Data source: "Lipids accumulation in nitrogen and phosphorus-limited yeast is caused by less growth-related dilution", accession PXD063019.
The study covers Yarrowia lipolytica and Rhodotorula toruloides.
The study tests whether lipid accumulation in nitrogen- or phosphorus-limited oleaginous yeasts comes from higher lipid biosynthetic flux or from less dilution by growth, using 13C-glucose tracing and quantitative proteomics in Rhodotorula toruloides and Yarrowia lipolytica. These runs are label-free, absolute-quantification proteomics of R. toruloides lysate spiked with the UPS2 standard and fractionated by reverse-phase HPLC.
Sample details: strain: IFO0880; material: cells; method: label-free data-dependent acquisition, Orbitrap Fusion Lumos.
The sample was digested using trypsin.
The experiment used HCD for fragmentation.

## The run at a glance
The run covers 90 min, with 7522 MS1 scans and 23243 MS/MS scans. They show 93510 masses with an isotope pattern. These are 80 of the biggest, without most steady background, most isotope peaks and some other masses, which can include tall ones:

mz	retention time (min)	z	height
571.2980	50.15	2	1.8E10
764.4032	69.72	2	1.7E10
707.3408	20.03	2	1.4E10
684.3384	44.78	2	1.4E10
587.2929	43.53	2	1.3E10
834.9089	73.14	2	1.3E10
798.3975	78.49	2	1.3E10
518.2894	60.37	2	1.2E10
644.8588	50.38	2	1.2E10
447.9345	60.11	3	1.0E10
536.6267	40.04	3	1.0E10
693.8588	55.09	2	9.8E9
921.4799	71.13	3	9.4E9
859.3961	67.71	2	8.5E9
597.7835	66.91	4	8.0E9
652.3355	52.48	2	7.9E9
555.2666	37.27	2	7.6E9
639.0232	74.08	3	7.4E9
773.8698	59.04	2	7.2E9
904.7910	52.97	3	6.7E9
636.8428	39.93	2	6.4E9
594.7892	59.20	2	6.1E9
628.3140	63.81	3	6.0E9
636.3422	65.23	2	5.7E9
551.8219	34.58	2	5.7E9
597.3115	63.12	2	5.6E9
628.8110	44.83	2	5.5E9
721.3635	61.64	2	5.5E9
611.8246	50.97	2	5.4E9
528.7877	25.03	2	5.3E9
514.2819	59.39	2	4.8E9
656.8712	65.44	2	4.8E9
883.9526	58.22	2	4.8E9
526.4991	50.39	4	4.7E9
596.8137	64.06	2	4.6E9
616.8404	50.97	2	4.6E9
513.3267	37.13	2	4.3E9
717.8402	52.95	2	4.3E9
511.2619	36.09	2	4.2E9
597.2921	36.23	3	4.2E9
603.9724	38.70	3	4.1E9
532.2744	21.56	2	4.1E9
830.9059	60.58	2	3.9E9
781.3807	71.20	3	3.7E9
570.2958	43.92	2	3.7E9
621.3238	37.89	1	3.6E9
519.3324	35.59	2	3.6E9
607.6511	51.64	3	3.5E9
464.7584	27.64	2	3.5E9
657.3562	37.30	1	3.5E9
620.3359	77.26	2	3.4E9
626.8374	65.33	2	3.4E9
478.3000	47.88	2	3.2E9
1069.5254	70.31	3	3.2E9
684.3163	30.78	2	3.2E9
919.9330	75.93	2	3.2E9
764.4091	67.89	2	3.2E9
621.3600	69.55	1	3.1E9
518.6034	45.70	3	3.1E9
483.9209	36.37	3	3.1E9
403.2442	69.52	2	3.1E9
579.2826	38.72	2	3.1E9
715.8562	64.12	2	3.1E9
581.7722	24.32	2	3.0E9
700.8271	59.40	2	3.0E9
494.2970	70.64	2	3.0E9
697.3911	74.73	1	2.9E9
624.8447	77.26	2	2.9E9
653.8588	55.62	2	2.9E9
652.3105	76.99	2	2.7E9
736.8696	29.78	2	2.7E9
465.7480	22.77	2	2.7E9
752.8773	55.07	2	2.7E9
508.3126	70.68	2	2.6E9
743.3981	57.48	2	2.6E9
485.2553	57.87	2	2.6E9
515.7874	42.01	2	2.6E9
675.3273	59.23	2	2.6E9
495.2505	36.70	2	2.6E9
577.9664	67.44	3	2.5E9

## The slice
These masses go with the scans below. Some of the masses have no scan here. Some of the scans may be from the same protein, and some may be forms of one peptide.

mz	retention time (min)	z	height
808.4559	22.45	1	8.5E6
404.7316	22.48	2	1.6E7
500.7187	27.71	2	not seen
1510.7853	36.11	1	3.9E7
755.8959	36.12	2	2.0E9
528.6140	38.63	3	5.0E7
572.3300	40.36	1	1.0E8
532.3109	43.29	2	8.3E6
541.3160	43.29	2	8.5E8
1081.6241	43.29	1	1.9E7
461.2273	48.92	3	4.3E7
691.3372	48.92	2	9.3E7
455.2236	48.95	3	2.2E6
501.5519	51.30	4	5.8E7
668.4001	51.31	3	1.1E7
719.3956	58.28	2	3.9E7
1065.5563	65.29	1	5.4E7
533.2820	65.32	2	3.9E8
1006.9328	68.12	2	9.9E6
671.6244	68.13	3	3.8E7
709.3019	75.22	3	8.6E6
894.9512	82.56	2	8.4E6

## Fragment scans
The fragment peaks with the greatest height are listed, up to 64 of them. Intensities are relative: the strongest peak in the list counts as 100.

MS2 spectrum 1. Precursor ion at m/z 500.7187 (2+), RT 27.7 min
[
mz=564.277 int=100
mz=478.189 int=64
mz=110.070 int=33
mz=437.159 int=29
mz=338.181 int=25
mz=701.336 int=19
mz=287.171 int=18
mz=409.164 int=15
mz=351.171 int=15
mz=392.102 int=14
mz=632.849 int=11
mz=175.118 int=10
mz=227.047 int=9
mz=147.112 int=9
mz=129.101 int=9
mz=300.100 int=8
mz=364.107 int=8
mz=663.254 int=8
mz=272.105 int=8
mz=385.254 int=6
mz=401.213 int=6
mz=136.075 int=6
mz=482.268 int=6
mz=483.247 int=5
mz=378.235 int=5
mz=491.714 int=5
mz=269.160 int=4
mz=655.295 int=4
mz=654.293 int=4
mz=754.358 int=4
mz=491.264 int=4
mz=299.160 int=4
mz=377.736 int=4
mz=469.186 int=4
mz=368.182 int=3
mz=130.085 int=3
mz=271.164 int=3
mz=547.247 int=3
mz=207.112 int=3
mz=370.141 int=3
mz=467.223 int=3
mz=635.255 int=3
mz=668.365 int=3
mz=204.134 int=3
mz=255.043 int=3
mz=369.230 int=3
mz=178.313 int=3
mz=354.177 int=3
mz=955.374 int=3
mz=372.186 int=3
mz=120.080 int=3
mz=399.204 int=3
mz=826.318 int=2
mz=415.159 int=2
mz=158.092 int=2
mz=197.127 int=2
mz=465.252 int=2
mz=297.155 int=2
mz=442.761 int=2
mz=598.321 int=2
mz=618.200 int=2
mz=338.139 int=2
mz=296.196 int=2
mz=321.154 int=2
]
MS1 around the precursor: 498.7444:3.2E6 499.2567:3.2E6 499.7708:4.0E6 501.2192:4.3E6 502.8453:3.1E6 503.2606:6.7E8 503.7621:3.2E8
Proposed sequence: C[Nethylmaleimide]AHPEYR (99%)
Protein: Acetyl-CoA hydrolase (AAT19DRAFT_13797, A0A2T0A9S8)
Assigned peaks: 110.07 imm(H), 136.08 imm(Y), 158.09 y(1)-NH3, 175.12 y(1), 272.11 a(2), 300.10 b(2), 321.15 y(2)-NH3, 338.18 y(2), 351.17 y(5)++, 409.16 a(3), 437.16 b(3), 467.22 y(3), 491.71 parent-H2O++, 547.25 y(4)-NH3, 564.28 y(4), 635.26 a(5), 663.25 b(5), 701.34 y(5), 754.36 y(6)-H2O, 826.32 b(6)

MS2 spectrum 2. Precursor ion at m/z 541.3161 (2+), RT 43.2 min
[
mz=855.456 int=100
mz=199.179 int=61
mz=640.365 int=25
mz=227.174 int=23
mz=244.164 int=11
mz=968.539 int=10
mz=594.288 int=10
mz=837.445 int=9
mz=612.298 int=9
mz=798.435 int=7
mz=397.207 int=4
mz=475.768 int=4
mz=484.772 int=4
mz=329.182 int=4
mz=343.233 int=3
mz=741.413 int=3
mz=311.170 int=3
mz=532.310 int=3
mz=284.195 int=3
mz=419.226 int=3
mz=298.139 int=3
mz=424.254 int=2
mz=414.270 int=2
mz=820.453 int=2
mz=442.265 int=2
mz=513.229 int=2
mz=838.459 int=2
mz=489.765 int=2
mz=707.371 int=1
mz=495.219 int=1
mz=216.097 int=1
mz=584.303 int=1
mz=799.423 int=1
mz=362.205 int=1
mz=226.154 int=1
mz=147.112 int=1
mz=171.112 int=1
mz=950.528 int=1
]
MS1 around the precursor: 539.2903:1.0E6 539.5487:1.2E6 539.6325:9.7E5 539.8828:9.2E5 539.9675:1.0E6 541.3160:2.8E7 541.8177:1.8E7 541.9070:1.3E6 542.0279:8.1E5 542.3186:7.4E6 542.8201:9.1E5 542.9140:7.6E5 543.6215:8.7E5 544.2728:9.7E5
Proposed sequence: LLGGTPAEVPK (99%)
Protein: a variant or close relative of Peptidase S9, prolyl oligopeptidase (FGENESH: predicted gene_3.39, A0A0K3CAQ3)
Assigned peaks: 147.11 y(1), 171.11 int LG, 199.18 a(2), 216.10 int GGT, 226.15 y(2)-H2O, 227.17 b(2), 244.16 y(2), 284.20 b(3), 298.14 int PAE, 329.18 int LGGT, 343.23 y(3), 362.21 y(7)-H2O++, 397.21 int PAEV, 414.27 a(5), 419.23 y(9)-H2O++, 424.25 b(5)-H2O, 442.27 b(5), 475.77 y(10)-H2O++, 484.77 y(10)++, 532.31 parent-H2O++, 640.37 y(6), 741.41 y(7), 798.44 y(8), 820.45 b(9)-H2O, 837.45 y(9)-H2O, 838.46 b(9), 855.46 y(9), 950.53 y(10)-H2O, 968.54 y(10)

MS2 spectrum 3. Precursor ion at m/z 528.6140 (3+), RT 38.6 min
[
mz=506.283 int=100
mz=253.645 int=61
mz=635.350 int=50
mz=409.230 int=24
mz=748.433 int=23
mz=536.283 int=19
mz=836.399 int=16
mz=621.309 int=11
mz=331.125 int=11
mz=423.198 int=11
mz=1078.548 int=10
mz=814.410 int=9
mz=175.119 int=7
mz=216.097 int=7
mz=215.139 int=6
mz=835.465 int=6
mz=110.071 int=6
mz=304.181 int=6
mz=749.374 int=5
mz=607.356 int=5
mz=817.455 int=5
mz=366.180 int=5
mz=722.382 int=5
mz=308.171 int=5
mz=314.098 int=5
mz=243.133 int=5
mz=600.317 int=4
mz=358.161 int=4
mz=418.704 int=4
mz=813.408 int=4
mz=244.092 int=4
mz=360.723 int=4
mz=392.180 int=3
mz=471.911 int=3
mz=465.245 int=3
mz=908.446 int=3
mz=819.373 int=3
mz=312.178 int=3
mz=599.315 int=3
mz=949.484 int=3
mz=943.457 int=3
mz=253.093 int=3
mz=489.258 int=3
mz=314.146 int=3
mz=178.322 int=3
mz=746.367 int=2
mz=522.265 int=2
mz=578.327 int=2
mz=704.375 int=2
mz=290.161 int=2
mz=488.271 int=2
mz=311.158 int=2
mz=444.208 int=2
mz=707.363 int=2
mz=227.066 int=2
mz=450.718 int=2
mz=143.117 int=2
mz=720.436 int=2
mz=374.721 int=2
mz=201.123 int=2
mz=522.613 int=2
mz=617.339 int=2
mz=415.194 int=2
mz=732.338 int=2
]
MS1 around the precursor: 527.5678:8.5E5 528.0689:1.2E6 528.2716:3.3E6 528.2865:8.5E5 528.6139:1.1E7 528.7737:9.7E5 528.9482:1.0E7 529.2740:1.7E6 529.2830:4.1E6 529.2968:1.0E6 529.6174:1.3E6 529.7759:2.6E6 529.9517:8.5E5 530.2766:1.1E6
Proposed sequence: GLHDIVISQDPPHR (99%)
Protein: Acetyl-CoA hydrolase (AAT19DRAFT_13797, A0A2T0A9S8)
Assigned peaks: 110.07 imm(H), 143.12 a(2), 175.12 y(1), 201.12 int IS, 216.10 int SQ, 244.09 int QD, 253.09 int HD, 253.65 y(4)++, 290.16 b(3)-H2O, 308.17 b(3), 311.16 y(5)++, 312.18 y(2), 331.13 int SQD, 366.18 y(6)-H2O++, 374.72 b(7)++, 409.23 y(3), 418.70 y(7)++, 423.20 b(4), 444.21 int ISQD, 465.25 int HDIV, 471.91 y(12)+++, 488.27 y(4)-H2O, 489.26 y(4)-NH3, 506.28 y(4), 522.61 parent-H2O+++, 536.28 b(5), 607.36 a(6), 617.34 b(6)-H2O, 621.31 y(5), 635.35 b(6), 707.36 y(12)++, 720.44 a(7), 732.34 y(6)-NH3, 748.43 b(7), 749.37 y(6), 817.46 b(8)-H2O, 819.37 y(7)-NH3, 835.47 b(8), 836.40 y(7), 949.48 y(8), 1078.55 b(10)

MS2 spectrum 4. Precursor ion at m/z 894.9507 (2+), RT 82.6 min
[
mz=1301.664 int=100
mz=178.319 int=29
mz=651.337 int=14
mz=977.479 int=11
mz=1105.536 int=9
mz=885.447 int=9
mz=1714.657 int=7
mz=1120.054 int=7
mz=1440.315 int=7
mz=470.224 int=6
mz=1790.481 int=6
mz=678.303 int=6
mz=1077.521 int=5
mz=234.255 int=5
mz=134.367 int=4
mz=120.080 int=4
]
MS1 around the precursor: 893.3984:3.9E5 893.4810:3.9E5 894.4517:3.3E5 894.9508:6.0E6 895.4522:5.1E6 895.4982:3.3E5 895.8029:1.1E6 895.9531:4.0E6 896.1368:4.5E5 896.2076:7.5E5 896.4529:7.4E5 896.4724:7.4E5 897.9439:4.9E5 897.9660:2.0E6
Proposed sequence: EASSLPVQSIVC[Nethylmaleimide]QFR (90%)
Protein: FGENESH: predicted gene_12.155 protein (FGENESH: predicted gene_12.155, A0A0K3CKD9)
Assigned peaks: 120.08 imm(F), 470.22 b(5)-H2O, 651.34 y(10)++, 678.30 y(4), 977.48 y(7), 1105.54 y(8), 1301.66 y(10)

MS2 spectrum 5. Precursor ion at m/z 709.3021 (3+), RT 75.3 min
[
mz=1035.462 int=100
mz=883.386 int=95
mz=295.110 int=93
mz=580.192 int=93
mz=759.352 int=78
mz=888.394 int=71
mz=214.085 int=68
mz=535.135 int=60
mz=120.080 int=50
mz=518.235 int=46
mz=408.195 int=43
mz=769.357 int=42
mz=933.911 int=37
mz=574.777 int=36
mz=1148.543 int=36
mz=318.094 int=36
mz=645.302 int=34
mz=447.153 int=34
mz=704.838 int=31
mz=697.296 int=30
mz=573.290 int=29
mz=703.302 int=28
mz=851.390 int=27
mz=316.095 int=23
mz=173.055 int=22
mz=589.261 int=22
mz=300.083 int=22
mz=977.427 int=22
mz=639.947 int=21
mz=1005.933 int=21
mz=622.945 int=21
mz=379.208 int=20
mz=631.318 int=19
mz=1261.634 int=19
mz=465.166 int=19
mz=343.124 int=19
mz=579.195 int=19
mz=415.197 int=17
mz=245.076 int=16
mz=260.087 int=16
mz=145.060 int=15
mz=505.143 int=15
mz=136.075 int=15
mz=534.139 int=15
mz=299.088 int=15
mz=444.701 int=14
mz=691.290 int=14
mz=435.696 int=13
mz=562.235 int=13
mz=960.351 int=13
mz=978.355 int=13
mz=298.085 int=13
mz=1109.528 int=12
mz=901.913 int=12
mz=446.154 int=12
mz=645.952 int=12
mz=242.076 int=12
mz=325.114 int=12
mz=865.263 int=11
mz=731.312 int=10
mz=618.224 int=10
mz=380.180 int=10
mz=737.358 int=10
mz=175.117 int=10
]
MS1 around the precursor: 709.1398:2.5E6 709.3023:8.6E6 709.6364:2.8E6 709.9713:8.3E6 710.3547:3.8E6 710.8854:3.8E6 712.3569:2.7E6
Proposed sequence: N[Deamidated]GSTC[Nethylmaleimide]EM[Oxidation]LLFEGEGHGFR (80%); or N[Deamidated]GSTC[Nethylmaleimide]EM[Oxidation]ILFEGEGHGFR (20%)
These differ only by I and L, which have the same mass.
Protein: Peptidase S9, prolyl oligopeptidase (FGENESH: predicted gene_3.39, A0A0K3CAQ3)
Assigned peaks (best match): 120.08 imm(F), 145.06 a(2), 173.06 b(2), 175.12 y(1), 242.08 b(3)-H2O, 260.09 b(3), 343.12 b(4)-H2O, 379.21 y(3), 380.18 y(7)++, 435.70 y(8)-H2O++, 444.70 y(8)++, 505.14 int C[Nethylmaleimide]EM[Oxidation], 518.24 y(9)++, 573.29 y(5), 574.78 y(10)++, 618.22 int C[Nethylmaleimide]EM[Oxidation]L, 622.95 y(15)+++, 631.32 y(11)++, 703.30 parent-H2O+++, 704.84 y(12)++, 737.36 y(13)-CH4SO++, 759.35 y(7), 769.36 y(13)++, 851.39 y(14)-CH4SO++, 865.26 b(7), 883.39 y(14)++, 888.39 y(8), 901.91 y(15)-CH4SO++, 933.91 y(15)++, 977.43 y(16)++, 978.36 b(8), 1005.93 y(17)++, 1035.46 y(9), 1148.54 y(10), 1261.63 y(11)

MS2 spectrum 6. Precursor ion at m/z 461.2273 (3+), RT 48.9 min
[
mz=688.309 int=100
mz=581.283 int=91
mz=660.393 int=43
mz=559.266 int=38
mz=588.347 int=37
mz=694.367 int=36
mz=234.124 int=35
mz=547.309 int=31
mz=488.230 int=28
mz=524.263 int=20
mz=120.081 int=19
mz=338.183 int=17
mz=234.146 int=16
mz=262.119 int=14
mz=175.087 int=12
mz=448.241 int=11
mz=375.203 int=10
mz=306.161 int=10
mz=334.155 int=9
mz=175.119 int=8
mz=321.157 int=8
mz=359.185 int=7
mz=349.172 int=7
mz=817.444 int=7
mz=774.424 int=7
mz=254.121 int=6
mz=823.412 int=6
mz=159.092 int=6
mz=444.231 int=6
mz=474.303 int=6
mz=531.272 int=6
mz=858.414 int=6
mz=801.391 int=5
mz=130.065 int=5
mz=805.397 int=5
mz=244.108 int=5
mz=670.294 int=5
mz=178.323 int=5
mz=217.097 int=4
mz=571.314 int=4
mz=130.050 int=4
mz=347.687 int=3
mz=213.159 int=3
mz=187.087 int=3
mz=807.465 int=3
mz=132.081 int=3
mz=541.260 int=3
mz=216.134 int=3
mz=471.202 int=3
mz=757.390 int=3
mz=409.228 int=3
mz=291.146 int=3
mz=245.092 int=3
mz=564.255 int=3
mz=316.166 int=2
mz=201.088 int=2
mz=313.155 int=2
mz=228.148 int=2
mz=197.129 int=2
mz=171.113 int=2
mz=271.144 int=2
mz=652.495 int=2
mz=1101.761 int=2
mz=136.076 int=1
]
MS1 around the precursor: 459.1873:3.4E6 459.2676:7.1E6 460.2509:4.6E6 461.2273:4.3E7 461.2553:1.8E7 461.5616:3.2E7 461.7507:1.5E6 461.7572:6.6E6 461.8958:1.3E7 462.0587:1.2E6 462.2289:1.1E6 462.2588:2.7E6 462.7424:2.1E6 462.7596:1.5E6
Proposed sequence: RAMEAELGWYR (99%)
Protein: Peptidase S9, prolyl oligopeptidase (FGENESH: predicted gene_3.39, A0A0K3CAQ3)
Assigned peaks: 136.08 imm(Y), 159.09 imm(W), 171.11 int LG, 175.12 y(1), 201.09 int EA, 228.15 b(2), 244.11 int GW, 254.12 y(3)-NH3++, 291.15 y(4)++, 321.16 y(2)-NH3, 338.18 y(2), 347.69 y(5)++, 359.19 b(3), 471.20 b(4)-NH3, 488.23 b(4), 524.26 y(3), 531.27 a(5), 541.26 b(5)-H2O, 559.27 b(5), 564.26 y(4)-NH3, 581.28 y(4), 670.29 b(6)-H2O, 688.31 b(6), 694.37 y(5), 801.39 b(7), 805.40 y(6)-H2O, 823.41 y(6), 858.41 b(8)

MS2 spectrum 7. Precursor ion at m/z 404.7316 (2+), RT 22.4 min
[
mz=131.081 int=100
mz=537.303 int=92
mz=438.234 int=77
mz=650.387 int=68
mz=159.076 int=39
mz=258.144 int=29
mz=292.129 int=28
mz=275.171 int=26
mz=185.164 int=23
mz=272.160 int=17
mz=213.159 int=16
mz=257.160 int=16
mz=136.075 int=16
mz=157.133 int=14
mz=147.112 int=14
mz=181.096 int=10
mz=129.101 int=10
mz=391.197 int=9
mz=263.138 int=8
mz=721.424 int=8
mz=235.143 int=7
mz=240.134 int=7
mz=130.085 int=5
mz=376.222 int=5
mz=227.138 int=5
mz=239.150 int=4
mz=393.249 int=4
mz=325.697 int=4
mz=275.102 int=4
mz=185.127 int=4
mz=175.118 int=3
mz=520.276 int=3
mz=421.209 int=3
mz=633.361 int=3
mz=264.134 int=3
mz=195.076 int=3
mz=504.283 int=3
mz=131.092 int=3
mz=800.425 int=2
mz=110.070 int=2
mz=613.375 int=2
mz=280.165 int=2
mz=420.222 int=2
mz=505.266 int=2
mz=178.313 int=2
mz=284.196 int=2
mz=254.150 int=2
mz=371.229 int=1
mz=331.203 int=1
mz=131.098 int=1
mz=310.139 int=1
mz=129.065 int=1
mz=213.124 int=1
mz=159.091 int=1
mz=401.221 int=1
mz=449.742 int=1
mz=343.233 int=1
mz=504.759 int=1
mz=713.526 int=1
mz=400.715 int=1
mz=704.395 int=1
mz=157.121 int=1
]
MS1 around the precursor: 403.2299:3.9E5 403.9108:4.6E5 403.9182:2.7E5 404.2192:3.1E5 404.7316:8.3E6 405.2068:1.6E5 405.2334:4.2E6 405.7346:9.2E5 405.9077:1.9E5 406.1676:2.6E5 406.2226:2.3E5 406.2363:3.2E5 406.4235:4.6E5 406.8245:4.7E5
Proposed sequence: SAIVYQK (99%)
Protein: Peptidase S9, prolyl oligopeptidase (FGENESH: predicted gene_3.39, A0A0K3CAQ3)
Assigned peaks: 129.10 y(1)-H2O, 130.09 y(1)-NH3, 131.08 a(2), 136.08 imm(Y), 147.11 y(1), 157.13 int AI-CO, 159.08 b(2), 185.13 int AI, 185.16 int IV-CO, 213.16 int IV, 235.14 int VY-CO, 254.15 b(3)-H2O, 257.16 y(2)-H2O, 258.14 y(2)-NH3, 263.14 int VY, 264.13 int YQ-CO, 272.16 b(3), 275.17 y(2), 284.20 int AIV, 292.13 int YQ, 325.70 y(5)++, 343.23 a(4), 371.23 b(4), 376.22 int IVY, 391.20 int VYQ, 420.22 y(3)-H2O, 421.21 y(3)-NH3, 438.23 y(3), 504.28 int IVYQ, 520.28 y(4)-NH3, 537.30 y(4), 633.36 y(5)-NH3, 650.39 y(5), 704.40 y(6)-NH3, 721.42 y(6)

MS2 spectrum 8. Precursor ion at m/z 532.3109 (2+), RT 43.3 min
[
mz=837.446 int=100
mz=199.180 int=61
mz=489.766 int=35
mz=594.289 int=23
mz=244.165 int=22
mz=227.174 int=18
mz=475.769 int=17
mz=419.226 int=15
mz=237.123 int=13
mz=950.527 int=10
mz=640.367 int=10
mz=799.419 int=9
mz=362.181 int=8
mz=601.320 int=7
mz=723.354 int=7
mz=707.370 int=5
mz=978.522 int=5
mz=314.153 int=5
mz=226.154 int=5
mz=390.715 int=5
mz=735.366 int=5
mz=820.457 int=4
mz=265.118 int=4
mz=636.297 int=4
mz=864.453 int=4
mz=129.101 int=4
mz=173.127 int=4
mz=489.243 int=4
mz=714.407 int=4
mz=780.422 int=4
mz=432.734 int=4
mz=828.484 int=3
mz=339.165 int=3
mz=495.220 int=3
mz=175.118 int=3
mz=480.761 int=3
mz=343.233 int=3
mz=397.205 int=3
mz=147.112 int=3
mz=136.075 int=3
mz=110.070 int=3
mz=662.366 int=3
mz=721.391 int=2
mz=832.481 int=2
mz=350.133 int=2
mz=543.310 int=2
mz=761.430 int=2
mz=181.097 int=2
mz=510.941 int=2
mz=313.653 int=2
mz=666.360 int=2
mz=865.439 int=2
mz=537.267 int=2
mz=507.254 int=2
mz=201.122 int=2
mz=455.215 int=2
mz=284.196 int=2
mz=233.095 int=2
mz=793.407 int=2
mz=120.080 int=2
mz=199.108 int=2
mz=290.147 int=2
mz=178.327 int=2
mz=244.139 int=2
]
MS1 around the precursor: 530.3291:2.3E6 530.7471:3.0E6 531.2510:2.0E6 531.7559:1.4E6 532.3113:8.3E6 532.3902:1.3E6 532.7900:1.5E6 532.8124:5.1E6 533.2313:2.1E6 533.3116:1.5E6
Compared with scan 2, this peptide measures about 18.01 Da lighter. The peaks in common include that scan's b(2), b(3), y(1), y(2), y(3) and y(6). Moved by the same mass, divided by the ion's charge: that scan's b(9) to 820.46, y(8) to 780.42, y(9) to 837.45, y(10) to 950.53, y(10)++ to 475.77.
Proposed sequence: LLGGT[Dehydrated]PAEVPK (90%)
Protein: a variant or close relative of Peptidase S9, prolyl oligopeptidase (FGENESH: predicted gene_3.39, A0A0K3CAQ3)
Assigned peaks: 129.10 y(1)-H2O, 147.11 y(1), 181.10 int T[Dehydrated]P, 199.18 a(2), 226.15 y(2)-H2O, 227.17 b(2), 244.17 y(2), 284.20 b(3), 343.23 y(3), 390.72 y(8)++, 397.21 int PAEV, 419.23 y(9)++, 475.77 y(10)++, 543.31 y(5), 640.37 y(6), 721.39 b(8), 780.42 y(8), 820.46 b(9), 837.45 y(9), 950.53 y(10)

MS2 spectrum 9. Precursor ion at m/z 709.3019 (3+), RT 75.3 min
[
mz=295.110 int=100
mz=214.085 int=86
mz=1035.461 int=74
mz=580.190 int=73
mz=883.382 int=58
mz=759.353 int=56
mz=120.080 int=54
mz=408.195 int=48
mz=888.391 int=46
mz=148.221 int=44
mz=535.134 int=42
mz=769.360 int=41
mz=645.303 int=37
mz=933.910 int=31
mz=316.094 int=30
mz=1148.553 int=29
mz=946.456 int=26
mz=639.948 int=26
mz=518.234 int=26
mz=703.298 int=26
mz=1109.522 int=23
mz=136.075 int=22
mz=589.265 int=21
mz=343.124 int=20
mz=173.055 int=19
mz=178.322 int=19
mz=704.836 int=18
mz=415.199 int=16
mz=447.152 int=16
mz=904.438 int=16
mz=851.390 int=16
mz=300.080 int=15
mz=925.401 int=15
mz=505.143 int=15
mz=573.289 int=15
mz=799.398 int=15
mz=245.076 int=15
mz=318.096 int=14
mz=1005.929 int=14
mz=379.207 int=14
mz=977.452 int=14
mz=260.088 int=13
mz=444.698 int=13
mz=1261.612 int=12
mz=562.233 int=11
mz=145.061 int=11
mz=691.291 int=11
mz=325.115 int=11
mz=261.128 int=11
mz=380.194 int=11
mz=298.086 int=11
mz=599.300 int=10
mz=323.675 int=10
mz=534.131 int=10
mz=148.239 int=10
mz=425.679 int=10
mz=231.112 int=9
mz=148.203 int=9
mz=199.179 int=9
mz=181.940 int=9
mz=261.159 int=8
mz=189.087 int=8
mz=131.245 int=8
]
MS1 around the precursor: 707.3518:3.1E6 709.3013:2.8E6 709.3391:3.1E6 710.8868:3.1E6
Proposed sequence: N[Deamidated]GSTC[Nethylmaleimide]EM[Oxidation]ILFEGEGHGFR (90%)
Protein: Peptidase S9, prolyl oligopeptidase (FGENESH: predicted gene_3.39, A0A0K3CAQ3)
Assigned peaks: 120.08 imm(F), 145.06 a(2), 173.06 b(2), 260.09 b(3), 343.12 b(4)-H2O, 379.21 y(3), 444.70 y(8)++, 505.14 int C[Nethylmaleimide]EM[Oxidation], 518.23 y(9)++, 573.29 y(5), 703.30 parent-H2O+++, 704.84 y(12)++, 759.35 y(7), 769.36 y(13)++, 851.39 y(14)-CH4SO++, 883.38 y(14)++, 888.39 y(8), 925.40 y(15)-NH3++, 933.91 y(15)++, 1005.93 y(17)++, 1035.46 y(9), 1148.55 y(10), 1261.61 y(11)

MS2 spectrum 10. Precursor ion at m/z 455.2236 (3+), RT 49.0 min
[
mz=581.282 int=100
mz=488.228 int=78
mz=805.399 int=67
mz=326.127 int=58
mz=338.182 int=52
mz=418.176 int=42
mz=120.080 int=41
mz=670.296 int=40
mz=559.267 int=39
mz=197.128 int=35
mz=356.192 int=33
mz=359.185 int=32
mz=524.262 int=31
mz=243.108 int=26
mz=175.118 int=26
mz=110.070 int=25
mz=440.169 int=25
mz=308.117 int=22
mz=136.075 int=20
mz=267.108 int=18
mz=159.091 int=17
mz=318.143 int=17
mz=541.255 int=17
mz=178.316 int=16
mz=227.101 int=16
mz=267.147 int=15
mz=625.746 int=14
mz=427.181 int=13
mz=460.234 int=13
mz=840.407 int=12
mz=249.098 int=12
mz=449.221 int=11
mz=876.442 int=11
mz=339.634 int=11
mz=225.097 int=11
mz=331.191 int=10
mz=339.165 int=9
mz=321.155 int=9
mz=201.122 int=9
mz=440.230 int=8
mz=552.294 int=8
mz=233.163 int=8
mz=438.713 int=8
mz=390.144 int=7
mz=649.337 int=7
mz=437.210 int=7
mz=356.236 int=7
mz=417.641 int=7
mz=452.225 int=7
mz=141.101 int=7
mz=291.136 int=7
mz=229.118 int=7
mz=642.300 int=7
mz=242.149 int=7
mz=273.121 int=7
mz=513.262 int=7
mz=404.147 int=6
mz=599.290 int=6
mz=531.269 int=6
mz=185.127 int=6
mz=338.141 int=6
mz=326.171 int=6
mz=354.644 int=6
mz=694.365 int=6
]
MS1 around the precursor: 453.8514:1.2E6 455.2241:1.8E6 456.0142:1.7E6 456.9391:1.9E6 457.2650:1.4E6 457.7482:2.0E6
Compared with scan 6, the neutral mass is about 18.01 Da lighter. Recurring here: scan 6's b(3), b(4), b(5), y(1), y(2), y(3), y(4) and y(5). Moved by the same mass: that scan's b(6) to 670.30, b(8) to 840.41, y(6) to 805.40.
Proposed sequence: RAMEAE[Dehydrated]LGWYR (90%)
Protein: Peptidase S9, prolyl oligopeptidase (FGENESH: predicted gene_3.39, A0A0K3CAQ3)
Assigned peaks: 136.08 imm(Y), 159.09 imm(W), 175.12 y(1), 321.16 y(2)-NH3, 331.19 a(3), 338.18 y(2), 359.19 b(3), 449.22 parent-H2O+++, 460.23 a(4), 488.23 b(4), 524.26 y(3), 531.27 a(5), 541.26 b(5)-H2O, 559.27 b(5), 581.28 y(4), 642.30 a(6), 670.30 b(6), 694.37 y(5), 805.40 y(6), 840.41 b(8), 876.44 y(7)

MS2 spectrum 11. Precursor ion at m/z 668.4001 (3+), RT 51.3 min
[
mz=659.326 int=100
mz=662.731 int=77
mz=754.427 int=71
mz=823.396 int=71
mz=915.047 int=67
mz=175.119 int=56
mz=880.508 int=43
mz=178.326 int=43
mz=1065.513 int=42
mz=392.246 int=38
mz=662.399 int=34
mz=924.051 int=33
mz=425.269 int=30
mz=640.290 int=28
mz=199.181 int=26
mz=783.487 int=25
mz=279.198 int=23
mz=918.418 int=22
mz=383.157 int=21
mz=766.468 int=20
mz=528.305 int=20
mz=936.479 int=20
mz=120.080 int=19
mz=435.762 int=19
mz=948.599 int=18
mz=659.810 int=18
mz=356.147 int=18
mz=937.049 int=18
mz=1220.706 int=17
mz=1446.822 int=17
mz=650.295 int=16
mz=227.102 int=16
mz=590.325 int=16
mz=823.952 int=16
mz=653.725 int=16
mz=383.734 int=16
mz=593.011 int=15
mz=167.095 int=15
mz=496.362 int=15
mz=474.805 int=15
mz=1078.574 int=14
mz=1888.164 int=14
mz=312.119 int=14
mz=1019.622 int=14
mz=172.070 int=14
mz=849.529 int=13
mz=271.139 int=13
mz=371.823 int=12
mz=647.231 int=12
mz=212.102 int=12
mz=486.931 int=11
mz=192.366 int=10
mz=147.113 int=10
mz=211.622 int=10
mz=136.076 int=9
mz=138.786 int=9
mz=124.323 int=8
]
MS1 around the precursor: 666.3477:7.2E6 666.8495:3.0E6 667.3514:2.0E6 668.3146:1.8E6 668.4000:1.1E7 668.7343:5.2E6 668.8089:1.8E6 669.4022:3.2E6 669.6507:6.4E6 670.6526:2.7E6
Proposed sequence: LLLRPQQVANSPEIIRR (99%)
Protein: Acetyl-CoA hydrolase (AAT19DRAFT_13797, A0A2T0A9S8)
Assigned peaks: 175.12 y(1), 199.18 a(2), 227.10 int PE, 279.20 y(4)++, 383.73 y(6)-NH3++, 392.25 y(6)++, 425.27 b(7)++, 435.76 y(7)++, 474.81 b(8)++, 496.36 b(4), 528.31 y(9)++, 593.01 y(15)+++, 662.40 parent-H2O+++, 662.73 parent-NH3+++, 754.43 y(13)++, 766.47 y(6)-NH3, 783.49 y(6), 823.95 y(14)-NH3++, 849.53 b(7), 880.51 y(15)-NH3++, 915.05 b(16)++, 937.05 y(16)-NH3++, 948.60 b(8), 1019.62 b(9), 1220.71 b(11), 1446.82 b(13)

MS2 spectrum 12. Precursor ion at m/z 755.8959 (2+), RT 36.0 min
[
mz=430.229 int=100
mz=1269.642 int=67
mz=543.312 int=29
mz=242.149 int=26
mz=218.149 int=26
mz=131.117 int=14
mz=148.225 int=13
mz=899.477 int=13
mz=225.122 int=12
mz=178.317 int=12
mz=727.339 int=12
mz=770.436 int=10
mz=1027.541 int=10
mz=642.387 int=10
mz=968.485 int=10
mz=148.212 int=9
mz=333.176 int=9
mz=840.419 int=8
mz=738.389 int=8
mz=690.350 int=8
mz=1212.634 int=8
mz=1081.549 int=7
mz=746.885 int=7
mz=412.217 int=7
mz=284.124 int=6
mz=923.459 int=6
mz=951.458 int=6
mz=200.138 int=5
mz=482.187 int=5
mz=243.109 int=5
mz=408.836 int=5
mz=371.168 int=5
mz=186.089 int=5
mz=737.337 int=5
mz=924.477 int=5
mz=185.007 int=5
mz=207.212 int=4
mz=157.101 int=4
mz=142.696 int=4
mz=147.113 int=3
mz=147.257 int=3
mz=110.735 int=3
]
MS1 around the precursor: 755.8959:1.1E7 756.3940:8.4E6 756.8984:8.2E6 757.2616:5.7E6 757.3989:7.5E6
Proposed sequence: LQGGQQEQVLPDAK (99%)
Protein: Peptidase S9, prolyl oligopeptidase (FGENESH: predicted gene_3.39, A0A0K3CAQ3)
Assigned peaks: 147.11 y(1), 186.09 int QG, 200.14 y(2)-H2O, 218.15 y(2), 225.12 b(2)-NH3, 242.15 b(2), 243.11 int QGG, 284.12 int PDA, 333.18 y(3), 371.17 int QGGQ, 412.22 y(4)-H2O, 430.23 y(4), 543.31 y(5), 642.39 y(6), 690.35 y(13)-H2O++, 746.89 parent-H2O++, 770.44 y(7), 899.48 y(8), 951.46 b(9)-NH3, 968.49 b(9), 1027.54 y(9), 1081.55 b(10), 1212.63 y(11), 1269.64 y(12)

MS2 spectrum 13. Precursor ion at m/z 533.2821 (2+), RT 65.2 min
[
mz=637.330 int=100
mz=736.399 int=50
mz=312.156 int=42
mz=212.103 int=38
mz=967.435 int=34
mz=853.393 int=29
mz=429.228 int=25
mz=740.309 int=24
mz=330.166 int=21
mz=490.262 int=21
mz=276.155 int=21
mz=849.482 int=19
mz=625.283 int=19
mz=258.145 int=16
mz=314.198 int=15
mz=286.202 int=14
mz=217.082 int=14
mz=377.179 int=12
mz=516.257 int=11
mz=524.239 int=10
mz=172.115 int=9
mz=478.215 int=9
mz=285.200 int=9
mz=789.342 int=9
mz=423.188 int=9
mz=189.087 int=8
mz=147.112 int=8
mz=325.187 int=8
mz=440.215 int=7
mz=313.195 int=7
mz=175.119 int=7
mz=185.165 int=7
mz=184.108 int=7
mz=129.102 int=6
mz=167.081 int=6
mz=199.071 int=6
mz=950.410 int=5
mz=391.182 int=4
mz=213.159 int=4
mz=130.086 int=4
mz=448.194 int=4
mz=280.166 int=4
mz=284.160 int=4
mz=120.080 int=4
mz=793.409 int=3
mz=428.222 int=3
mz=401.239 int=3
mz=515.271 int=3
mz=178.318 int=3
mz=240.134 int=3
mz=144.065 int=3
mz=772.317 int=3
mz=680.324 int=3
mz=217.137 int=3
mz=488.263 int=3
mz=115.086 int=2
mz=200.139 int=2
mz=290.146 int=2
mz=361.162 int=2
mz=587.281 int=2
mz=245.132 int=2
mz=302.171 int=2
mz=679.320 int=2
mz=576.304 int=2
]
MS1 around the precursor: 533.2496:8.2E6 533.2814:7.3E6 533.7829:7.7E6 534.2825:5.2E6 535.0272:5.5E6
Proposed sequence: DTLVFLSDR (99%)
Protein: Peptidase S9, prolyl oligopeptidase (FGENESH: predicted gene_3.39, A0A0K3CAQ3)
Assigned peaks: 120.08 imm(F), 175.12 y(1), 185.17 int LV-CO, 189.09 a(2), 199.07 b(2)-H2O, 213.16 int LV, 217.08 b(2), 290.15 y(2), 302.17 a(3), 312.16 b(3)-H2O, 330.17 b(3), 377.18 y(3), 490.26 y(4), 576.30 b(5), 637.33 y(5), 736.40 y(6), 849.48 y(7)

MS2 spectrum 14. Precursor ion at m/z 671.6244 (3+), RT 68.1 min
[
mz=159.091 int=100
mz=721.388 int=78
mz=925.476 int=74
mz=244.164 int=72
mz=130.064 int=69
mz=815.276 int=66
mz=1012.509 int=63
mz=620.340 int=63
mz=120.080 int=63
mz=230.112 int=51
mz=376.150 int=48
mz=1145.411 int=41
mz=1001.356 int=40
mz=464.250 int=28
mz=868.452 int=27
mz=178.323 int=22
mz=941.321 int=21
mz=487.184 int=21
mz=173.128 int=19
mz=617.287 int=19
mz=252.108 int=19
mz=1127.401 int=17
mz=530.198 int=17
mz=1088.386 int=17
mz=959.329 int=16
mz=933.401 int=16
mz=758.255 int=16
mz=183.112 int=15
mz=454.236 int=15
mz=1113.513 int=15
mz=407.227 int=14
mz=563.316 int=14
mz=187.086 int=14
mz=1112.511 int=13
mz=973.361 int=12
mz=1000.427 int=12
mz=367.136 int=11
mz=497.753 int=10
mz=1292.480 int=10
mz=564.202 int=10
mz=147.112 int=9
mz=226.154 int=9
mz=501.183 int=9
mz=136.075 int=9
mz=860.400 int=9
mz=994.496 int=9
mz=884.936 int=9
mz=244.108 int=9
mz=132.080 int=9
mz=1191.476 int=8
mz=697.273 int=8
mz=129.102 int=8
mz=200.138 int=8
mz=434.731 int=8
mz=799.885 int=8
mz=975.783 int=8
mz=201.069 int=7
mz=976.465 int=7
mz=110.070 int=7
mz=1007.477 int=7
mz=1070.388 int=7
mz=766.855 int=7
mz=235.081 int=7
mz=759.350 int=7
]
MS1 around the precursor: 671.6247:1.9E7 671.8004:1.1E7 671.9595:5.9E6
Proposed sequence: NHDYC[Nethylmaleimide]GWSGFTGVGYPK (99%)
Protein: Acetyl-CoA hydrolase (AAT19DRAFT_13797, A0A2T0A9S8)
Assigned peaks: 110.07 imm(H), 120.08 imm(F), 129.10 y(1)-H2O, 136.08 imm(Y), 147.11 y(1), 159.09 imm(W), 226.15 y(2)-H2O, 235.08 b(2)-NH3, 244.11 int GW, 244.16 y(2), 252.11 b(2), 367.14 b(3), 407.23 y(3), 434.73 y(8)++, 454.24 y(9)-H2O++, 464.25 y(4), 497.75 y(10)-H2O++, 501.18 b(7)++, 530.20 b(4), 563.32 y(5), 564.20 b(9)-H2O++, 620.34 y(6), 721.39 y(7), 758.26 b(5), 815.28 b(6), 868.45 y(8), 925.48 y(9), 973.36 a(7), 994.50 y(10)-H2O, 1001.36 b(7), 1012.51 y(10), 1088.39 b(8), 1127.40 b(9)-H2O, 1145.41 b(9), 1292.48 b(10)

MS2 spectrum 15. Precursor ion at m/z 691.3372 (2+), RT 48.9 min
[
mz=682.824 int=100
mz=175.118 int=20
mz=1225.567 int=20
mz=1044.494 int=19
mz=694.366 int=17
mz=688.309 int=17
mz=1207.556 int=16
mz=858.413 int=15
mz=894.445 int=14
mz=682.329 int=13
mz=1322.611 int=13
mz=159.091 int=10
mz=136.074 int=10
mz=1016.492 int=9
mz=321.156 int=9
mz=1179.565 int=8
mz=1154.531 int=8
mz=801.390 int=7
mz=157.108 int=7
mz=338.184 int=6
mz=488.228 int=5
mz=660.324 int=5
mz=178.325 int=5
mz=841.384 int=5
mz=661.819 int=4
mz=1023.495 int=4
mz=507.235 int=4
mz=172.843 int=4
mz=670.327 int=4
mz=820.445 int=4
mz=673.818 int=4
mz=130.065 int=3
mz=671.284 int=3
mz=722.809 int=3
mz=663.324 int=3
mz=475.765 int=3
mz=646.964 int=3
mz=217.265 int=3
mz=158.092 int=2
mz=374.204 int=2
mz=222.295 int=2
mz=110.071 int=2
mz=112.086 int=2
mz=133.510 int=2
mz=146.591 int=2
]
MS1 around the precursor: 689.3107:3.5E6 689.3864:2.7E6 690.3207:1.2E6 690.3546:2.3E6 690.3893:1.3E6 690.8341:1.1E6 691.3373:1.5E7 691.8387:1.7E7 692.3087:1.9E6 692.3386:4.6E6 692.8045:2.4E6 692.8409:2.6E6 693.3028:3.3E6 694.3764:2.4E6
Same neutral mass as scan 6, at another charge and at about the same time. Recurring here: scan 6's b(4), b(6), b(7), b(8), y(1), y(2) and y(5).
Proposed sequence: RAMEAELGWYR (99%)
Protein: Peptidase S9, prolyl oligopeptidase (FGENESH: predicted gene_3.39, A0A0K3CAQ3)
Assigned peaks: 112.09 imm(R-NH3), 136.07 imm(Y), 157.11 y(1)-H2O, 158.09 y(1)-NH3, 159.09 imm(W), 175.12 y(1), 321.16 y(2)-NH3, 338.18 y(2), 488.23 b(4), 507.24 y(3)-NH3, 671.28 b(6)-NH3, 682.33 parent-H2O++, 682.82 parent-NH3++, 688.31 b(6), 694.37 y(5), 801.39 b(7), 841.38 b(8)-NH3, 858.41 b(8), 894.45 y(7), 1016.49 a(9), 1023.50 y(8), 1044.49 b(9), 1154.53 y(9), 1179.57 a(10), 1207.56 b(10), 1225.57 y(10)

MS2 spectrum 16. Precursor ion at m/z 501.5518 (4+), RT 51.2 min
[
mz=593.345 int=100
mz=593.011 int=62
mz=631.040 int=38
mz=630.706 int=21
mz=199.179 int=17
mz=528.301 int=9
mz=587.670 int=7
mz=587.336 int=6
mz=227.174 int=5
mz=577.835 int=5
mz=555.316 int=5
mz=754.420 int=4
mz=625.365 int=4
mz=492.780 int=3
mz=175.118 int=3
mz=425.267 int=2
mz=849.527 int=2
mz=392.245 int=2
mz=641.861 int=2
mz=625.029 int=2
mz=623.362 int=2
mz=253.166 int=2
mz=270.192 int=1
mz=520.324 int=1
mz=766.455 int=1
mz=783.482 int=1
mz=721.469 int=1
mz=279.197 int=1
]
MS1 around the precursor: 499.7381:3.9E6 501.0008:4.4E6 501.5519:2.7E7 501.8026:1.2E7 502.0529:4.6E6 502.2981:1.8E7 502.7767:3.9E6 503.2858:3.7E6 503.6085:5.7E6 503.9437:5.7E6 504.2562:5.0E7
Same neutral mass as scan 11, at another charge and at about the same time. Shared peaks include that scan's b(7)++, y(1), y(4)++, y(6), y(6)++, y(9)++, y(13)++ and y(15)+++.
Proposed sequence: LLLRPQQVANSPEIIRR (99%)
Protein: Acetyl-CoA hydrolase (AAT19DRAFT_13797, A0A2T0A9S8)
Assigned peaks: 175.12 y(1), 199.18 a(2), 227.17 b(2), 270.19 int LR, 279.20 y(4)++, 392.25 y(6)++, 425.27 b(7)++, 492.78 y(8)++, 528.30 y(9)++, 555.32 y(14)+++, 577.84 y(10)++, 593.01 y(15)+++, 593.35 y(15)+++ isotope, 630.71 y(16)+++, 631.04 y(16)+++ isotope, 641.86 y(11)++, 721.47 b(6), 754.42 y(13)++, 766.46 y(6)-NH3, 783.48 y(6), 849.53 b(7)

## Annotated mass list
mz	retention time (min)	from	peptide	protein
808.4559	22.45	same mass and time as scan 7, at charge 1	SAIVYQK	Peptidase S9, prolyl oligopeptidase (A0A0K3CAQ3)
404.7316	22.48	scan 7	SAIVYQK	Peptidase S9, prolyl oligopeptidase (A0A0K3CAQ3)
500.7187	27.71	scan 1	C[Nethylmaleimide]AHPEYR	Acetyl-CoA hydrolase (A0A2T0A9S8)
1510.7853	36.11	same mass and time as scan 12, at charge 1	LQGGQQEQVLPDAK	Peptidase S9, prolyl oligopeptidase (A0A0K3CAQ3)
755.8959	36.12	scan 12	LQGGQQEQVLPDAK	Peptidase S9, prolyl oligopeptidase (A0A0K3CAQ3)
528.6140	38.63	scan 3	GLHDIVISQDPPHR	Acetyl-CoA hydrolase (A0A2T0A9S8)
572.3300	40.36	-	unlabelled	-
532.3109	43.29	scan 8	LLGGT[Dehydrated]PAEVPK	a variant or close relative of Peptidase S9, prolyl oligopeptidase (A0A0K3CAQ3)
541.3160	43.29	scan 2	LLGGTPAEVPK	a variant or close relative of Peptidase S9, prolyl oligopeptidase (A0A0K3CAQ3)
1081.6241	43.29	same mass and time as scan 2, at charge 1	LLGGTPAEVPK	a variant or close relative of Peptidase S9, prolyl oligopeptidase (A0A0K3CAQ3)
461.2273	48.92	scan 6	RAMEAELGWYR	Peptidase S9, prolyl oligopeptidase (A0A0K3CAQ3)
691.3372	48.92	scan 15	RAMEAELGWYR	Peptidase S9, prolyl oligopeptidase (A0A0K3CAQ3)
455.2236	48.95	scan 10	RAMEAE[Dehydrated]LGWYR	Peptidase S9, prolyl oligopeptidase (A0A0K3CAQ3)
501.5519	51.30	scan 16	LLLRPQQVANSPEIIRR	Acetyl-CoA hydrolase (A0A2T0A9S8)
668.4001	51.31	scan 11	LLLRPQQVANSPEIIRR	Acetyl-CoA hydrolase (A0A2T0A9S8)
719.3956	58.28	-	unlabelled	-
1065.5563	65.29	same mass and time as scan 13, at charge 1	DTLVFLSDR	Peptidase S9, prolyl oligopeptidase (A0A0K3CAQ3)
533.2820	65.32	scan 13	DTLVFLSDR	Peptidase S9, prolyl oligopeptidase (A0A0K3CAQ3)
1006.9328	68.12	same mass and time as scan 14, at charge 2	NHDYC[Nethylmaleimide]GWSGFTGVGYPK	Acetyl-CoA hydrolase (A0A2T0A9S8)
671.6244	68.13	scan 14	NHDYC[Nethylmaleimide]GWSGFTGVGYPK	Acetyl-CoA hydrolase (A0A2T0A9S8)
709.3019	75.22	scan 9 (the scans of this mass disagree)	N[Deamidated]GSTC[Nethylmaleimide]EM[Oxidation]ILFEGEGHGFR	Peptidase S9, prolyl oligopeptidase (A0A0K3CAQ3)
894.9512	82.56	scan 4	EASSLPVQSIVC[Nethylmaleimide]QFR	FGENESH: predicted gene_12.155 protein (A0A0K3CKD9)

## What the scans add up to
- Scans 1, 3, 11, 14 and 16: 4 peptides of Acetyl-CoA hydrolase (AAT19DRAFT_13797, A0A2T0A9S8). These scans cover residues 41-57, 201-214, 359-375 and 482-488 of its 536 residues.
- Scans 2, 5, 6, 7, 8, 9, 10, 12, 13 and 15: 7 peptides of Peptidase S9, prolyl oligopeptidase (FGENESH: predicted gene_3.39, A0A0K3CAQ3) or of its close relatives.